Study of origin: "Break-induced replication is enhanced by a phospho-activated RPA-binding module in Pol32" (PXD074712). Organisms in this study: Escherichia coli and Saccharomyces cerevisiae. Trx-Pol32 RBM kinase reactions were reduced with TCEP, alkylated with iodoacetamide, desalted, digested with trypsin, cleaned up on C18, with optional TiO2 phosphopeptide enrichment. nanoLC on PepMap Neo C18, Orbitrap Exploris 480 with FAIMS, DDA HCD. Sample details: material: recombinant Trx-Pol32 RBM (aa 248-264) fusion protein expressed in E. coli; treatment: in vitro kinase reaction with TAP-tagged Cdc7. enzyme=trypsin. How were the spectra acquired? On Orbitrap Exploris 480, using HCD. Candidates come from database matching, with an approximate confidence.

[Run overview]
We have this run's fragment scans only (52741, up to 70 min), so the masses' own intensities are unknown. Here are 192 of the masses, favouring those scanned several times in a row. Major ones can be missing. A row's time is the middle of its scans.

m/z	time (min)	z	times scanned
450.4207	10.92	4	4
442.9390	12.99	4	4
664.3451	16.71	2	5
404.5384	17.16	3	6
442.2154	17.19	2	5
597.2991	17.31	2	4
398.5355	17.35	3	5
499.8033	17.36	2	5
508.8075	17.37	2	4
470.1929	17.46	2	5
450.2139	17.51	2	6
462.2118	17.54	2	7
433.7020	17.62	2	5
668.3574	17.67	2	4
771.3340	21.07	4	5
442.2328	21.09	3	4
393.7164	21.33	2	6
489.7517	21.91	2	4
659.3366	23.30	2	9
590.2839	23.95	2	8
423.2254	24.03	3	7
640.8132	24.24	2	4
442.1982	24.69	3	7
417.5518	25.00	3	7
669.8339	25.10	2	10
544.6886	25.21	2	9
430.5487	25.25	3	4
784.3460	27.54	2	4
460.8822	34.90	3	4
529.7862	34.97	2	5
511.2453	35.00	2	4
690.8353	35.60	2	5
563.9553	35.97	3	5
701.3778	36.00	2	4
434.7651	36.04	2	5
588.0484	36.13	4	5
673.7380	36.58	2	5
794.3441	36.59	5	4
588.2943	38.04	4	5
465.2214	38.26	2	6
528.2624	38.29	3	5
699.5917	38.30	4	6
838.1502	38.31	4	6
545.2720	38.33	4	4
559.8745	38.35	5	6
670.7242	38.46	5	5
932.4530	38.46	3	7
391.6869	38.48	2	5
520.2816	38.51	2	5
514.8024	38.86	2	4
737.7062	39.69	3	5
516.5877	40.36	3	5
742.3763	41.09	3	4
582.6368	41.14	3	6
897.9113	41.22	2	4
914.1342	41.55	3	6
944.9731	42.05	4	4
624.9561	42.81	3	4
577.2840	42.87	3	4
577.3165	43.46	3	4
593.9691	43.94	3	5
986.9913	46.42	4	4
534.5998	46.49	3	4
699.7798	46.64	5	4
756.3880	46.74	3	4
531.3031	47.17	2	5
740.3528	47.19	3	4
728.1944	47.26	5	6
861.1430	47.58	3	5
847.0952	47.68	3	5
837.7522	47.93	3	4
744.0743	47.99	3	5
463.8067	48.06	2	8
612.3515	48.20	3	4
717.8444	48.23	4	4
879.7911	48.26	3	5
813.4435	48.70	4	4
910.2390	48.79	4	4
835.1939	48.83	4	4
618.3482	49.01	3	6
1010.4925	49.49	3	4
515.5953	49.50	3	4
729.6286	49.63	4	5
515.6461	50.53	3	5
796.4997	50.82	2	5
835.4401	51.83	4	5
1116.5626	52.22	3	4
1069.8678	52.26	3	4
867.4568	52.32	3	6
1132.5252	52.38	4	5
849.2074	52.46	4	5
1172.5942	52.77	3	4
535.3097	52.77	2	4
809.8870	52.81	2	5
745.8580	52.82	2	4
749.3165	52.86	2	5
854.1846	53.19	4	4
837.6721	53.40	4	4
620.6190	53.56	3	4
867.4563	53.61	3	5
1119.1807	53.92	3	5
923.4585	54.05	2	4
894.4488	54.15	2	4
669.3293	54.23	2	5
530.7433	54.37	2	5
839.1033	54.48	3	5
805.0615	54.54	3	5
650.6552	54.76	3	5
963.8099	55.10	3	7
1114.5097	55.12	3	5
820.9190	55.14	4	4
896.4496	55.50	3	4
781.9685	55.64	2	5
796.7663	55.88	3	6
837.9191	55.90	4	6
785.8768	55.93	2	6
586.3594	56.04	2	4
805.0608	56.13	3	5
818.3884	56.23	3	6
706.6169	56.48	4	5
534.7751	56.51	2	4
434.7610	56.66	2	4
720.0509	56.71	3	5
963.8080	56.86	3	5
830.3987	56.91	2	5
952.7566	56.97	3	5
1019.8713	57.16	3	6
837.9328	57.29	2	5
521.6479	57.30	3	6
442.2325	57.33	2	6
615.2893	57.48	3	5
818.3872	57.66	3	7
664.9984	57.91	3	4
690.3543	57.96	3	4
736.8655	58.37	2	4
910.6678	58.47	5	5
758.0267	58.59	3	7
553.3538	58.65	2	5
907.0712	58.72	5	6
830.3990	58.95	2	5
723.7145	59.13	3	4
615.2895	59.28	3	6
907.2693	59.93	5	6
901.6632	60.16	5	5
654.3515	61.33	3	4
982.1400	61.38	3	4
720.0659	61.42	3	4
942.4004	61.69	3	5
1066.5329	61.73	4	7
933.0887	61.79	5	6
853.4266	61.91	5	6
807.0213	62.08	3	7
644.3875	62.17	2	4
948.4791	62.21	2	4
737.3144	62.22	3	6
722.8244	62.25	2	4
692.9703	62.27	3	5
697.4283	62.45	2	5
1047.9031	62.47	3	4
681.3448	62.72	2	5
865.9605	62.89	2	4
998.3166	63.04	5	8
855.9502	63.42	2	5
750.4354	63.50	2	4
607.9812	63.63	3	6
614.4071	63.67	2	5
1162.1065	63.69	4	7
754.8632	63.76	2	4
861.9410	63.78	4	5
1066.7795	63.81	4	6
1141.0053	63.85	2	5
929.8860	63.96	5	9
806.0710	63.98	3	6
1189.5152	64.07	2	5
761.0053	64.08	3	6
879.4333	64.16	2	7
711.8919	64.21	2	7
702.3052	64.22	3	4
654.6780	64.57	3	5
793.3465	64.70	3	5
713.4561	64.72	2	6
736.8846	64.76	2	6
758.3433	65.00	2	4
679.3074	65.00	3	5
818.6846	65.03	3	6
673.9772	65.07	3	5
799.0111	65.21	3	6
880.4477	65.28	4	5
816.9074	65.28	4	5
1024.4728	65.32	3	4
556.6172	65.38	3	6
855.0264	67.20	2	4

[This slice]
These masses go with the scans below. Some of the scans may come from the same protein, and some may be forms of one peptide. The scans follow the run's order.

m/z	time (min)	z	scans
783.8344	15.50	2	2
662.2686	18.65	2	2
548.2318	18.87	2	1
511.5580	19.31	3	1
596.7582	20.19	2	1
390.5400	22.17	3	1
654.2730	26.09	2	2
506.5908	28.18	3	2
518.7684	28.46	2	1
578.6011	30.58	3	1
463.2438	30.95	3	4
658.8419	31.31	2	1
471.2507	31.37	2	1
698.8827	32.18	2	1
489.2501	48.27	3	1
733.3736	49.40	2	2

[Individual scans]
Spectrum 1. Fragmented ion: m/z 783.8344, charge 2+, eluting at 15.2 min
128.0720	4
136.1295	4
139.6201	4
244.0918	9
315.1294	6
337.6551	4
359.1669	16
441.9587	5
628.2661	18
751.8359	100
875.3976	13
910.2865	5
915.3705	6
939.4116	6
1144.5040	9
Proposed peptide: SRDPGDSAEMM(+15.99)QAR
Match confidence: speculative, 30%
Competing matches: SRDPGDSAEM(+15.99)MQAR (speculative, 30%)
The peaks do not settle the modification site.
Peak annotations, assuming the first: 359.1669 b3, 628.2661 b6, 751.8359 precursor-CH4SO 2+, 915.3705 b9, 939.4116 y8, 1144.5040 y11-CH4SO

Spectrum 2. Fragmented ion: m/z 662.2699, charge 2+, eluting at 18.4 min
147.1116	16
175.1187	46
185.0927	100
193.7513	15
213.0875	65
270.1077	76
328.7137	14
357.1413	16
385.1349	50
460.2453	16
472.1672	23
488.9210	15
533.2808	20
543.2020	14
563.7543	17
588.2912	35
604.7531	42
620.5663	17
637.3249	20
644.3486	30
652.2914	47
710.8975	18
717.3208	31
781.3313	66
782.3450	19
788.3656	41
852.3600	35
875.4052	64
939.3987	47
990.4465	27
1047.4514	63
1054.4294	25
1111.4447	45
Proposed peptide: DPGDSAEMM(+15.99)QAR
Match confidence: tentative, 60%
Competing matches: DPGDSAEM(+15.99)MQAR (tentative, 40%)
The peaks do not settle the modification site.
Peak annotations, assuming the first: 175.1187 y1, 185.0927 a2, 213.0875 b2, 270.1077 b3, 357.1413 a4, 385.1349 b4, 472.1672 b5, 543.2020 b6, 588.2912 y5-CH4SO, 604.7531 y11 2+, 652.2914 y5, 781.3313 y6, 788.3656 y7-CH4SO, 852.3600 y7, 875.4052 y8-CH4SO, 939.3987 y8, 1047.4514 y10-CH4SO, 1054.4294 y9, 1111.4447 y10

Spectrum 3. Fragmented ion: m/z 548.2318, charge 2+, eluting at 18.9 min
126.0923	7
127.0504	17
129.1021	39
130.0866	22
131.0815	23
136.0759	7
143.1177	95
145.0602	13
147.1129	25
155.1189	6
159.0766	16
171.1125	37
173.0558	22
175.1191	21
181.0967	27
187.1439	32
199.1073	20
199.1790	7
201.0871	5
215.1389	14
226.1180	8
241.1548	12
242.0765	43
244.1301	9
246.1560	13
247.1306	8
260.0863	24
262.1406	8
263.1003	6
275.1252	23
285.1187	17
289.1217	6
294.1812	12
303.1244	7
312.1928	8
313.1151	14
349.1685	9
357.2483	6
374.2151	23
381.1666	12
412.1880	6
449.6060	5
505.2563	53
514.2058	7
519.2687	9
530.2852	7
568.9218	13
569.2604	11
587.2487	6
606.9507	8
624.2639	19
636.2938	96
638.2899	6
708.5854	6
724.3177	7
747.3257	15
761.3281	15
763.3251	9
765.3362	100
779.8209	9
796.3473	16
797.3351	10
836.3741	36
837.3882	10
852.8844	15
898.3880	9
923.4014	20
Proposed peptide: GDSAEMMQAR
Match confidence: firm, 99%
Peak annotations: 145.0602 a2, 173.0558 b2, 175.1191 y1, 242.0765 b3-H2O, 246.1560 y2, 260.0863 b3, 313.1151 b4-H2O, 374.2151 y3, 505.2563 y4, 636.2938 y5, 747.3257 y6-H2O, 765.3362 y6, 836.3741 y7, 923.4014 y8

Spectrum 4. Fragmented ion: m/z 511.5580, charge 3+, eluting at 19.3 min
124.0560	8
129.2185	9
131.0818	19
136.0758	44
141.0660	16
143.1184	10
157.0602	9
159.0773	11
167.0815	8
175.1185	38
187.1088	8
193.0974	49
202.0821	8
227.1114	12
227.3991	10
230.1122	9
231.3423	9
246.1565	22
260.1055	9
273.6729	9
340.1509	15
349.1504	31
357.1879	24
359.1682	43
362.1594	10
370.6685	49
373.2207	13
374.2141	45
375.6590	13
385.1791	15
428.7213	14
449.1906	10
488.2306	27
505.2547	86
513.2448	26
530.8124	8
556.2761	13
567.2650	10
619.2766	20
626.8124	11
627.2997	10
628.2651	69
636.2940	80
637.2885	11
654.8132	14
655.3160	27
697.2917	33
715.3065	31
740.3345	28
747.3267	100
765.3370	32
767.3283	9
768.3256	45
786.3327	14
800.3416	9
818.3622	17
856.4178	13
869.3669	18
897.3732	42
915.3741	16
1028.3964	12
Against scan 3, this peptide measures about 437.20 Da heavier. The peaks in common include that scan's y1, y2, y3, y4 and y5.
Proposed peptide: SRDPGDSAE(-18.01)MMQAR
Match confidence: fair, 70%
Competing matches: SRDPGDS(-18.01)AEMMQAR (speculative, 15%)
The peaks do not settle the modification site.
Peak annotations, assuming the first: 131.0818 int(SA-CO), 141.0660 int(SA-H2O), 159.0773 int(SA), 175.1185 y1, 227.1114 b2-NH3, 246.1565 y2, 260.1055 int(MQ), 349.1504 b7-H2O 2+, 357.1879 y3-NH3, 359.1682 b3, 374.2141 y3, 449.1906 b9 2+, 488.2306 y4-NH3, 505.2547 y4, 513.2448 b5, 619.2766 y5-NH3, 628.2651 b6, 636.2940 y5, 697.2917 b7-H2O, 715.3065 b7, 747.3267 y6, 768.3256 b8-H2O, 786.3327 b8, 800.3416 y7-H2O, 818.3622 y7, 897.3732 b9, 1028.3964 b10

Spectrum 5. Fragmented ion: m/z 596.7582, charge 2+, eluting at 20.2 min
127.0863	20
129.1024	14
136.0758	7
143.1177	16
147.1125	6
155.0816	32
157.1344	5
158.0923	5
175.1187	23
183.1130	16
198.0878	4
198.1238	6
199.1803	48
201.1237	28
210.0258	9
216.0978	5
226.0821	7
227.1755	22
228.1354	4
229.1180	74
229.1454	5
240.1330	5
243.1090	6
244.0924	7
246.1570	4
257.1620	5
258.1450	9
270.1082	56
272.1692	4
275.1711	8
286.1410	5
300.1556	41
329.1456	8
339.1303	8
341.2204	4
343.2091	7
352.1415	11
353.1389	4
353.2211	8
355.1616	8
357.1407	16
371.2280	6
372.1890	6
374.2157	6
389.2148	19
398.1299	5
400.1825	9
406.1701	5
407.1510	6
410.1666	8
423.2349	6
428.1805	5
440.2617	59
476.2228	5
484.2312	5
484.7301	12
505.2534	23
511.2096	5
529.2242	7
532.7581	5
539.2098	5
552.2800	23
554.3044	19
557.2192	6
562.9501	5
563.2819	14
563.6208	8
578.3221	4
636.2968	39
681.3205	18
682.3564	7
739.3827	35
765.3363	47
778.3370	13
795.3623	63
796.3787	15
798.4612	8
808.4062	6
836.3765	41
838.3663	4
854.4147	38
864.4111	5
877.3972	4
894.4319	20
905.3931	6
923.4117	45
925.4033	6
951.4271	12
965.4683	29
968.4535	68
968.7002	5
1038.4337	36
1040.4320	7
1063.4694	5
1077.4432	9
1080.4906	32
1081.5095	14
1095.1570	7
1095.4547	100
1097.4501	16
Relative to scan 3, this peptide measures about 97.05 Da heavier. Recurring here: that scan's y1, y2, y3, y4, y5, y6, y7 and y8. Moved by the same mass: scan 3's b2 to 270.1082 (b3 here), b3 to 357.1407 (b4 here).
Proposed peptide: PGDSAEMMQAR
Match confidence: firm, 99%
Peak annotations: 127.0863 a2, 155.0816 b2, 158.0923 y1-NH3, 175.1187 y1, 246.1570 y2, 270.1082 b3, 329.1456 a4, 339.1303 b4-H2O, 357.1407 b4, 374.2157 y3, 400.1825 a5, 410.1666 b5-H2O, 428.1805 b5, 505.2534 y4, 511.2096 y9-NH3 2+, 529.2242 a6, 539.2098 b6-H2O, 557.2192 b6, 636.2968 y5, 765.3363 y6, 836.3765 y7, 905.3931 y8-H2O, 923.4117 y8, 1038.4337 y9, 1077.4432 y10-H2O, 1095.4547 y10

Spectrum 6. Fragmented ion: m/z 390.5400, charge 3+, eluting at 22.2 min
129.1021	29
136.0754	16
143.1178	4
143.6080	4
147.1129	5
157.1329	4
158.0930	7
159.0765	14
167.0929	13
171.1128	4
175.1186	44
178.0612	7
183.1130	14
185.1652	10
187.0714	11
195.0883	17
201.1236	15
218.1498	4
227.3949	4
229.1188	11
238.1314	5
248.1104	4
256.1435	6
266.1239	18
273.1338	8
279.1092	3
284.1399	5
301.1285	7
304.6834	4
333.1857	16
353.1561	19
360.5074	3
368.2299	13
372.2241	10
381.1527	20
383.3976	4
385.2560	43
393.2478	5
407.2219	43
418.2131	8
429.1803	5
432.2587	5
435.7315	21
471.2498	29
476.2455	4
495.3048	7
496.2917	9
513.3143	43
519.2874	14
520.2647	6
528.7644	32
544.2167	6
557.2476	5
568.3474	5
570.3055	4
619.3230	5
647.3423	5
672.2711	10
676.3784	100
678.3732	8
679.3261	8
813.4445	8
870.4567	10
Proposed peptide: LDAGHYQPLR
Match confidence: firm, 99%
Peak annotations: 136.0754 imm(Y), 158.0930 y1-NH3, 159.0765 int(DA-CO), 167.0929 int(GH-CO), 175.1186 y1, 187.0714 int(DA), 195.0883 int(GH), 201.1236 a2, 229.1188 b2, 266.1239 int(AGH), 273.1338 int(HY-CO), 301.1285 int(HY), 368.2299 y3-NH3, 381.1527 int(DAGH), 385.2560 y3, 407.2219 y6 2+, 435.7315 y7 2+, 471.2498 y8 2+, 495.3048 y4-H2O, 496.2917 y4-NH3, 513.3143 y4, 528.7644 y9 2+, 676.3784 y5, 813.4445 y6, 870.4567 y7

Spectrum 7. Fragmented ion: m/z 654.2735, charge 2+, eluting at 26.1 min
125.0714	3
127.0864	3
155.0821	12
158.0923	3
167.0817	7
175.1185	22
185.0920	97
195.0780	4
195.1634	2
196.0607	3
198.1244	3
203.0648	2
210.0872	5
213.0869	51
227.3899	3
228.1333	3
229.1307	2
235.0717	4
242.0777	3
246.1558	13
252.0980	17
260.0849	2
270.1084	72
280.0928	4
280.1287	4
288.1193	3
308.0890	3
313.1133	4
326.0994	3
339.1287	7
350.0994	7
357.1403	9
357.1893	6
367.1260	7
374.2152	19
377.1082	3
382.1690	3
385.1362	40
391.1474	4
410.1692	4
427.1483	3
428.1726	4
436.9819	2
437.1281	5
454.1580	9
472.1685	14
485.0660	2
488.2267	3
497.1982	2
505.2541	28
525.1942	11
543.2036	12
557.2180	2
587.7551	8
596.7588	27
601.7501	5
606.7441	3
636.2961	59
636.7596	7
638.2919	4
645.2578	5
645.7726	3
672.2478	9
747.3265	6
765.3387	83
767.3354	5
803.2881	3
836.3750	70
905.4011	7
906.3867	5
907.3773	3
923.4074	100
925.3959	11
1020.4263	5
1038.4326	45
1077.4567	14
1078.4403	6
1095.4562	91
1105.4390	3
Against scan 5, the neutral mass is about 115.03 Da heavier. Recurring here: scan 5's y3, y4, y5, y6, y7, y8, y9 and y10. Moved by the same mass: scan 5's b2 to 270.1084 (b3 here), b3 to 385.1362 (b4 here), b4 to 472.1685 (b5 here), b5 to 543.2036 (b6 here), b6 to 672.2478 (b7 here).
Proposed peptide: DPGDSAEMMQAR
Match confidence: firm, 99%
Peak annotations: 127.0864 int(PG-CO), 155.0821 int(PG), 158.0923 y1-NH3, 175.1185 y1, 185.0920 a2, 195.0780 b2-H2O, 203.0648 int(DS), 213.0869 b2, 229.1307 y2-NH3, 246.1558 y2, 252.0980 b3-H2O, 270.1084 b3, 288.1193 int(SAE), 357.1403 a4, 357.1893 y3-NH3, 367.1260 b4-H2O, 374.2152 y3, 385.1362 b4, 391.1474 int(MMQ), 454.1580 b5-H2O, 472.1685 b5, 488.2267 y4-NH3, 505.2541 y4, 525.1942 b6-H2O, 543.2036 b6, 557.2180 int(PGDSAE), 587.7551 y11-H2O 2+, 596.7588 y11 2+, 636.2961 y5, 672.2478 b7, 747.3265 y6-H2O, 765.3387 y6, 803.2881 b8, 836.3750 y7, 905.4011 y8-H2O, 906.3867 y8-NH3, 923.4074 y8, 1020.4263 y9-H2O, 1038.4326 y9, 1095.4562 y10

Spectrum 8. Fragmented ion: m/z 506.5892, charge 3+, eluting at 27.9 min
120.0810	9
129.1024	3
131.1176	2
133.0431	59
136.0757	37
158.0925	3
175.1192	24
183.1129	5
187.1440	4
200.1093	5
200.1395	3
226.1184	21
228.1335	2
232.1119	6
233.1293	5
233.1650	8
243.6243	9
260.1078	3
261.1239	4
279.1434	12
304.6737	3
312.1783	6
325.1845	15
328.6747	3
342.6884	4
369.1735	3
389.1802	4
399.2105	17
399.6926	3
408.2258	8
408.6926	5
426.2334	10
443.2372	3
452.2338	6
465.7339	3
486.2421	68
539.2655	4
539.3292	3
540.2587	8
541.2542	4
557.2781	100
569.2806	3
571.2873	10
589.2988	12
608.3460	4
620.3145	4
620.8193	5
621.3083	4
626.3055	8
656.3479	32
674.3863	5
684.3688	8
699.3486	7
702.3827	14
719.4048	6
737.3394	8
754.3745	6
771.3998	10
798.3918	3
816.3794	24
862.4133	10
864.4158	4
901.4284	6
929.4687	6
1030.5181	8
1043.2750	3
Proposed peptide: YPQVTLC(+57.02)VASSHR
Match confidence: firm, 99%
Peak annotations: 133.0431 imm(C(cam)), 136.0757 imm(Y), 158.0925 y1-NH3, 175.1192 y1, 200.1093 y3 2+, 200.1395 int(QV-CO), 226.1184 int(PQ), 228.1335 int(QV), 232.1119 int(C(+57.02)V-CO), 233.1293 a2, 243.6243 y4 2+, 260.1078 int(C(+57.02)V), 261.1239 b2, 279.1434 y5 2+, 312.1783 y2, 325.1845 int(PQV), 328.6747 y6 2+, 389.1802 b3, 399.2105 y3, 408.6926 y7 2+, 426.2334 int(PQVT), 452.2338 y12 3+, 486.2421 y4, 539.2655 y5-H2O, 540.2587 y5-NH3, 557.2781 y5, 571.2873 b5-H2O, 589.2988 b5, 620.3145 y11-H2O 2+, 620.8193 y11-H2O 2+ isotope, 656.3479 y6, 674.3863 a6, 684.3688 b6-H2O, 699.3486 int(PQVTLC(+57.02)), 702.3827 b6, 816.3794 y7, 862.4133 b7, 929.4687 y8, 1030.5181 y9

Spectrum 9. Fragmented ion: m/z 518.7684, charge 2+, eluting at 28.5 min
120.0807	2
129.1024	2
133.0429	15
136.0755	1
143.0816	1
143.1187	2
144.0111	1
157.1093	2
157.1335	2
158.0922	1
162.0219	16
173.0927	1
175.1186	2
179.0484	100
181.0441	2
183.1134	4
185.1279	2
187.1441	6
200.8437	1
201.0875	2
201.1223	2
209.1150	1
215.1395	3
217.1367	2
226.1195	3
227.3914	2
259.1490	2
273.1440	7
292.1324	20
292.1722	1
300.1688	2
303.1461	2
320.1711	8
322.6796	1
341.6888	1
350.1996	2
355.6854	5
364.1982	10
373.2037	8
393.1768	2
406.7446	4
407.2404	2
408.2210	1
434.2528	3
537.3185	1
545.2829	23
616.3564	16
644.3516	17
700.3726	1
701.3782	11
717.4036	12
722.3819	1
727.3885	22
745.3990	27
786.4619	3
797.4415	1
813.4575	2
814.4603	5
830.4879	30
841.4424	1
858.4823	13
Proposed peptide: RYPQVTLC(+57.02)
Match confidence: good, 90%
Peak annotations: 133.0429 imm(C(cam)), 136.0755 imm(Y), 179.0484 y1, 183.1134 int(VT-H2O), 187.1441 int(TL-CO), 201.1223 int(VT), 215.1395 int(TL), 226.1195 int(PQ), 273.1440 b4 2+, 292.1324 y2, 303.1461 b2-NH3, 320.1711 b2, 322.6796 b5 2+, 364.1982 b6-H2O 2+, 373.2037 b6 2+, 393.1768 y3, 545.2829 b4, 616.3564 a5, 644.3516 b5, 717.4036 a6, 727.3885 b6-H2O, 745.3990 b6, 830.4879 a7, 858.4823 b7

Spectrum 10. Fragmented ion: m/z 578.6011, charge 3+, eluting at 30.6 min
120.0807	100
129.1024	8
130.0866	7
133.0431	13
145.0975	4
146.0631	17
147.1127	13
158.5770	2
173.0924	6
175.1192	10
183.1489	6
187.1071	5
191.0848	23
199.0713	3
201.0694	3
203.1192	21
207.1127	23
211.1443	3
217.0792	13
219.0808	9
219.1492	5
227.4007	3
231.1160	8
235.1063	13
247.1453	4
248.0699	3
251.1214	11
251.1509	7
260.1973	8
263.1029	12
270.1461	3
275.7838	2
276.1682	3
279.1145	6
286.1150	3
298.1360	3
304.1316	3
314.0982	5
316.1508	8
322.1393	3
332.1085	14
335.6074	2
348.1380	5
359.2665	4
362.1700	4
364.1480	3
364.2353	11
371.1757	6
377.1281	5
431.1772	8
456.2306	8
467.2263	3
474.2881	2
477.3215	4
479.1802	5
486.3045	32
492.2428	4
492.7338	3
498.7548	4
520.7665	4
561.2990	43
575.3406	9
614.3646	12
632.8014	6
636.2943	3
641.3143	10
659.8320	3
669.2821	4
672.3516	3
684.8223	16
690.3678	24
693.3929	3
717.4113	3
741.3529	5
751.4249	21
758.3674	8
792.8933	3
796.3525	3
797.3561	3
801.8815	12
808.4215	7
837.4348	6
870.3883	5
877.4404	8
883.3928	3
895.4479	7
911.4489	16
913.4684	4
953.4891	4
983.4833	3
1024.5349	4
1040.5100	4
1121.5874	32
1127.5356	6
Proposed peptide: MSFSC(+57.02)PLC(+57.02)HQPLTR
Match confidence: firm, 99%
Peak annotations: 120.0807 imm(F), 133.0431 imm(C(cam)), 175.1192 y1, 183.1489 int(PL-CO), 191.0848 a2, 201.0694 b2-H2O, 207.1127 int(SF-CO), 211.1443 int(PL), 219.0808 b2, 235.1063 int(SF), 248.0699 int(SC(+57.02)), 276.1682 y2, 304.1316 int(SFS-H2O), 322.1393 int(SFS), 348.1380 b3-H2O, 371.1757 int(C(+57.02)PL), 456.2306 y7 2+, 486.3045 y4, 561.2990 y9 2+, 614.3646 y5, 632.8014 y10-NH3 2+, 636.2943 int(PLC(+57.02)HQ), 641.3143 y10 2+, 684.8223 y11 2+, 751.4249 y6, 758.3674 y12 2+, 801.8815 y13 2+, 911.4489 y7, 1024.5349 y8, 1121.5874 y9
Likely also present: IIHLTDDSFDTDVLK [z=3] - 147.1127 y1, 260.1973 y2, 359.2665 y3, 364.2353 b3, 477.3215 b4, 575.3406 y5, 690.3678 y6, 693.3929 b6, 808.4215 b7, 837.4348 y7, 895.4479 b8

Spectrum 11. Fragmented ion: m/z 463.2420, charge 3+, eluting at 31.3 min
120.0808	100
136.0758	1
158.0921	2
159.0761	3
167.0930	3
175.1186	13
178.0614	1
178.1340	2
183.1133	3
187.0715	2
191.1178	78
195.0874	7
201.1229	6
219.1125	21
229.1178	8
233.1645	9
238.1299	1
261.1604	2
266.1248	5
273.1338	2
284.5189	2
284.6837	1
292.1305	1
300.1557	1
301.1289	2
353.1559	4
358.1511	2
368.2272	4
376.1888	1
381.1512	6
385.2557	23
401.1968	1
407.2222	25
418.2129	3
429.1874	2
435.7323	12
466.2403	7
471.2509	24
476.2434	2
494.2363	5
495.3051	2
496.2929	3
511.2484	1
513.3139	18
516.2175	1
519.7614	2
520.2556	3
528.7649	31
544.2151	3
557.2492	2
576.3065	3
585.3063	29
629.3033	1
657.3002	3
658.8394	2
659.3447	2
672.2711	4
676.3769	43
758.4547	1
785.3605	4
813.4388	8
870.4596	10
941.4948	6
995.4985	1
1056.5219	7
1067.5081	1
Compared with scan 6, this peptide measures about 218.11 Da heavier. Recurring here: that scan's y4, y5, y6, y6 2+, y7, y7 2+, y8 2+ and y9 2+.
Proposed peptide: AFLDAGHYQPLR
Match confidence: firm, 99%
Peak annotations: 120.0808 imm(F), 136.0758 imm(Y), 158.0921 y1-NH3, 159.0761 int(DA-CO), 167.0930 int(GH-CO), 175.1186 y1, 187.0715 int(DA), 191.1178 a2, 195.0874 int(GH), 201.1229 int(LD-CO), 219.1125 b2, 229.1178 int(LD), 233.1645 int(FL-CO), 261.1604 int(FL), 266.1248 int(AGH), 273.1338 int(HY-CO), 292.1305 int(YQ), 300.1557 int(LDA), 301.1289 int(HY), 358.1511 int(GHY), 368.2272 y3-NH3, 376.1888 int(FLD), 381.1512 int(DAGH), 385.2557 y3, 407.2222 y6 2+, 429.1874 int(HYQ), 435.7323 y7 2+, 471.2509 y8 2+, 495.3051 y4-H2O, 496.2929 y4-NH3, 513.3139 y4, 519.7614 y9-H2O 2+, 520.2556 y9-NH3 2+, 528.7649 y9 2+, 576.3065 y10-H2O 2+, 585.3063 y10 2+, 658.8394 y11 2+, 659.3447 y5-NH3, 676.3769 y5, 813.4388 y6, 870.4596 y7, 941.4948 y8, 1056.5219 y9

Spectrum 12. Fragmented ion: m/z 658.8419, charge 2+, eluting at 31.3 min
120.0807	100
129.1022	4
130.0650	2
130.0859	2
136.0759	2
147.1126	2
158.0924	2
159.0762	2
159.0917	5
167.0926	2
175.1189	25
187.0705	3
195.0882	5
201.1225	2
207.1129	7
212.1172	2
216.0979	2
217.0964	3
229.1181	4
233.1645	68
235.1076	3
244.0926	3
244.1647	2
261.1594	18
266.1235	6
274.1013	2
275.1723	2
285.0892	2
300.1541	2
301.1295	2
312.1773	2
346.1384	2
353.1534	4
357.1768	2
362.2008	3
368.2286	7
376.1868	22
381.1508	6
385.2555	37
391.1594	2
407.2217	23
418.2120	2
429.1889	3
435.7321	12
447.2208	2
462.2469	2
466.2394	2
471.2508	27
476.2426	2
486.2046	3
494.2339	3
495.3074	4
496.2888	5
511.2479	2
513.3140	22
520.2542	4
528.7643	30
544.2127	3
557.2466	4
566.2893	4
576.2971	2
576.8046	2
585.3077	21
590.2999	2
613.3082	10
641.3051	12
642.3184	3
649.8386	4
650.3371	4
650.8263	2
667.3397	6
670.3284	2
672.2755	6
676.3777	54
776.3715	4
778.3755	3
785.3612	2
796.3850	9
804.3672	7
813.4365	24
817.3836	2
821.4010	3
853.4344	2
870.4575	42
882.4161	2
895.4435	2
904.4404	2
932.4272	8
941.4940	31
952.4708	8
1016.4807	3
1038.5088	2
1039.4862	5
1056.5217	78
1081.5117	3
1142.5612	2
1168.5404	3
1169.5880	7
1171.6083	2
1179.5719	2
Relative to scan 11, this peptide measures about 71.03 Da lighter. Recurring here: that scan's y6 2+, y7, y7 2+, y8, y8 2+, y9, y9 2+ and y10 2+.
Proposed peptide: FLDAGHYQPLR
Match confidence: firm, 99%
Peak annotations: 120.0807 imm(F), 136.0759 imm(Y), 158.0924 y1-NH3, 159.0762 int(DA-CO), 167.0926 int(GH-CO), 175.1189 y1, 187.0705 int(DA), 195.0882 int(GH), 201.1225 int(LD-CO), 229.1181 int(LD), 233.1645 a2, 244.0926 int(DAG), 261.1594 b2, 266.1235 int(AGH), 300.1541 int(LDA), 301.1295 int(HY), 357.1768 int(LDAG), 368.2286 y3-NH3, 376.1868 b3, 381.1508 int(DAGH), 385.2555 y3, 407.2217 y6 2+, 429.1889 int(HYQ), 435.7321 y7 2+, 447.2208 b4, 471.2508 y8 2+, 495.3074 y4-H2O, 496.2888 y4-NH3, 513.3140 y4, 520.2542 y9-NH3 2+, 528.7643 y9 2+, 576.2971 y10-H2O 2+, 585.3077 y10 2+, 613.3082 a6, 641.3051 b6, 649.8386 precursor-H2O 2+, 650.3371 precursor-H2O 2+ isotope, 676.3777 y5, 776.3715 a7, 804.3672 b7, 813.4365 y6, 853.4344 y7-NH3, 870.4575 y7, 932.4272 b8, 941.4940 y8, 1038.5088 y9-H2O, 1039.4862 y9-NH3, 1056.5217 y9, 1142.5612 b10

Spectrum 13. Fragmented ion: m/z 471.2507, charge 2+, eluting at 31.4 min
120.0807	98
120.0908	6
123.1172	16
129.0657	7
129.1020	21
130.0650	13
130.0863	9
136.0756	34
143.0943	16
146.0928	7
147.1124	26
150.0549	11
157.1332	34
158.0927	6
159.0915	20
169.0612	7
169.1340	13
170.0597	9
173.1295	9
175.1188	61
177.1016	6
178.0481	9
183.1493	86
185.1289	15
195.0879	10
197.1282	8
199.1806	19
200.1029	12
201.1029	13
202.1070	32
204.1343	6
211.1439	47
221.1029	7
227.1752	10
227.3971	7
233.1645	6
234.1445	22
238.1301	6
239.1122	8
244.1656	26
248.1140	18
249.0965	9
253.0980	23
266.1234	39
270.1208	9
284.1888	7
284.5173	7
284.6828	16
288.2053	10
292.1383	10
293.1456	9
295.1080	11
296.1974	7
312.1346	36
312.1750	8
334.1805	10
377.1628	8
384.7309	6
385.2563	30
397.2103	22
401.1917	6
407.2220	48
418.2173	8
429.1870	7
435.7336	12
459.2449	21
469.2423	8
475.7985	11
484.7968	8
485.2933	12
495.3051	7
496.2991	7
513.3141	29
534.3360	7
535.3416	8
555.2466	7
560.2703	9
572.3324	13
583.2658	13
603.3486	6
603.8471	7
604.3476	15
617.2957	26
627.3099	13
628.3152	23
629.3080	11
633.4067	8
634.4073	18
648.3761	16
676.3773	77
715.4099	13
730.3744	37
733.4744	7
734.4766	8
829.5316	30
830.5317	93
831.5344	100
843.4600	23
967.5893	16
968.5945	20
Against scan 6, this peptide measures about 228.11 Da lighter. Recurring here: scan 6's y1, y3, y4, y5, y6 2+ and y7 2+.
Proposed peptide: AGHYQPLR
Match confidence: firm, 99%
Peak annotations: 129.0657 b2, 136.0756 imm(Y), 158.0927 y1-NH3, 175.1188 y1, 238.1301 a3, 248.1140 b3-H2O, 266.1234 b3, 270.1208 b5-H2O 2+, 288.2053 y2, 385.2563 y3, 401.1917 a4, 407.2220 y6 2+, 429.1870 b4, 435.7336 y7 2+, 495.3051 y4-H2O, 513.3141 y4, 676.3773 y5

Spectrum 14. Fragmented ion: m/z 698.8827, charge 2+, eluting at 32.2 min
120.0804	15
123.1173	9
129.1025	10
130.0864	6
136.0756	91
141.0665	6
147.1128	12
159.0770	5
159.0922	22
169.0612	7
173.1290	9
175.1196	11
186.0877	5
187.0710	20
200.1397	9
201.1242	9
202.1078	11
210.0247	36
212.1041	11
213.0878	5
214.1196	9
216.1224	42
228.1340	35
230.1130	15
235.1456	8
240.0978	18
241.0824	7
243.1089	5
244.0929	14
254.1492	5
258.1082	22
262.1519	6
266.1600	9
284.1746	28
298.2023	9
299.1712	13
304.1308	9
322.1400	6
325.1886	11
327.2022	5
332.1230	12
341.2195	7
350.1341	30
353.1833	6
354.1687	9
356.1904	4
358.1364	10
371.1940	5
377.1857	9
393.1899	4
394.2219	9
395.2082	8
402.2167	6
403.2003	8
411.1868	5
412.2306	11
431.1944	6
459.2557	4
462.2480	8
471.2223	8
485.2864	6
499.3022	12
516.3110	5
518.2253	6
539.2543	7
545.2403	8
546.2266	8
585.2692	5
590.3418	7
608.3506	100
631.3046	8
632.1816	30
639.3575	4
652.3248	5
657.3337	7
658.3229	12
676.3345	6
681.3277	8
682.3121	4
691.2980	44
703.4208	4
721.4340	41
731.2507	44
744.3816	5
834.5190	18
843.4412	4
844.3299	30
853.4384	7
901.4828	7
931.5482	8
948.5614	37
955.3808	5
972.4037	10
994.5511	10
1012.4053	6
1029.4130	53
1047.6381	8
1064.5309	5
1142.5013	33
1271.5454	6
Proposed peptide: EGYVNLLPVQHK
Match confidence: firm, 99%
Peak annotations: 129.1025 y1-H2O, 130.0864 y1-NH3, 136.0756 imm(Y), 147.1128 y1, 159.0770 a2, 169.0612 b2-H2O, 187.0710 b2, 266.1600 y2-H2O, 284.1746 y2, 322.1400 a3, 325.1886 int(PVQ), 327.2022 int(VNL), 332.1230 b3-H2O, 341.2195 int(NLL), 350.1341 b3, 394.2219 y3-H2O, 395.2082 y3-NH3, 412.2306 y3, 431.1944 b4-H2O, 462.2480 int(PVQH), 545.2403 b5-H2O, 608.3506 y5, 658.3229 b6-H2O, 676.3345 b6, 721.4340 y6, 834.5190 y7, 948.5614 y8, 1047.6381 y9

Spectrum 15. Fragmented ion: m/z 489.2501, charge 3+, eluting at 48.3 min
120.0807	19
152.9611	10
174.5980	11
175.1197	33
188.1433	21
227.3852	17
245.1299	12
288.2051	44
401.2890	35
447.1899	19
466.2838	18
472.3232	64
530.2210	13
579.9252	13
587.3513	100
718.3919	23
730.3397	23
Proposed peptide: LPFSDTSMDAIIR
Match confidence: firm, 99%
Peak annotations: 120.0807 imm(F), 175.1197 y1, 245.1299 int(PF), 288.2051 y2, 401.2890 y3, 447.1899 int(PFSD), 472.3232 y4, 587.3513 y5, 718.3919 y6, 730.3397 b7-H2O

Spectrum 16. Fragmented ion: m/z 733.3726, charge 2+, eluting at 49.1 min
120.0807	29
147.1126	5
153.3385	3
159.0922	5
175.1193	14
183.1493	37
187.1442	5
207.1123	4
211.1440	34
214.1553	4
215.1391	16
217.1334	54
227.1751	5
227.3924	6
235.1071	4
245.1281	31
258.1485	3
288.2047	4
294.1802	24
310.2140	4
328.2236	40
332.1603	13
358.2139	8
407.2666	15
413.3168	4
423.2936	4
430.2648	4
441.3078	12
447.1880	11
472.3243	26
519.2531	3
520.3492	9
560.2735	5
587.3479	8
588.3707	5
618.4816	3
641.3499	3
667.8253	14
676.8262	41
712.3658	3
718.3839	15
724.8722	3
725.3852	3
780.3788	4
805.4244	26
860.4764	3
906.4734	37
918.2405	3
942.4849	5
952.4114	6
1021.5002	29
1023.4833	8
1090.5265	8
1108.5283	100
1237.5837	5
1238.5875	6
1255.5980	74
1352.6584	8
The same neutral mass as scan 15, in a different charge state. Shared peaks include scan 15's y1, y2, y4, y5 and y6.
Proposed peptide: LPFSDTSMDAIIR
Match confidence: firm, 99%
Peak annotations: 120.0807 imm(F), 175.1193 y1, 183.1493 a2, 207.1123 int(FS-CO), 211.1440 b2, 217.1334 int(PF-CO), 227.1751 int(II), 235.1071 int(FS), 245.1281 int(PF), 288.2047 y2, 332.1603 int(PFS), 358.2139 b3, 447.1880 int(PFSD), 472.3243 y4, 560.2735 b5, 587.3479 y5, 667.8253 y12-H2O 2+, 676.8262 y12 2+, 718.3839 y6, 805.4244 y7, 906.4734 y8, 1021.5002 y9, 1090.5265 y10-H2O, 1108.5283 y10, 1237.5837 y11-H2O, 1238.5875 y11-NH3, 1255.5980 y11, 1352.6584 y12

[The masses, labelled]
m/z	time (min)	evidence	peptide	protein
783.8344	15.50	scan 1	SRDPGDSAEMM(+15.99)QAR (only a guess)	rlmA, if the peptide is right
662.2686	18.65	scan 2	DPGDSAEMM(+15.99)QAR (site uncertain)	rlmA
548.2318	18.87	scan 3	GDSAEMMQAR	rlmA
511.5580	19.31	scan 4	SRDPGDSAE(-18.01)MMQAR (site uncertain)	rlmA
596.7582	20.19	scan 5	PGDSAEMMQAR	rlmA
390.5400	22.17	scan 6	LDAGHYQPLR	rlmA
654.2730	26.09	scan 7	DPGDSAEMMQAR	rlmA
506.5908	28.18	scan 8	YPQVTLC(+57.02)VASSHR	a variant or close relative of rlmA
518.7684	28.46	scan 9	RYPQVTLC(+57.02)	a variant or close relative of rlmA
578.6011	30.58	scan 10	MSFSC(+57.02)PLC(+57.02)HQPLTR	a variant or close relative of rlmA
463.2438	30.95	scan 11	AFLDAGHYQPLR	rlmA
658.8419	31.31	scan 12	FLDAGHYQPLR	rlmA
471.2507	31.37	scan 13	AGHYQPLR	rlmA
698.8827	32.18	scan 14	EGYVNLLPVQHK	rlmA
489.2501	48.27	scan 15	LPFSDTSMDAIIR	rlmA
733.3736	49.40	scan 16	LPFSDTSMDAIIR	rlmA

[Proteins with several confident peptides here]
- Scans 2, 3, 4, 5, 6, 7, 8, 9, 10, 11, 12, 13, 14, 15 and 16: 13 peptides of 23S rRNA (guanine(745)-N(1))-methyltransferase (rlmA, P36999) or of its close relatives. Scan 1 may belong here too.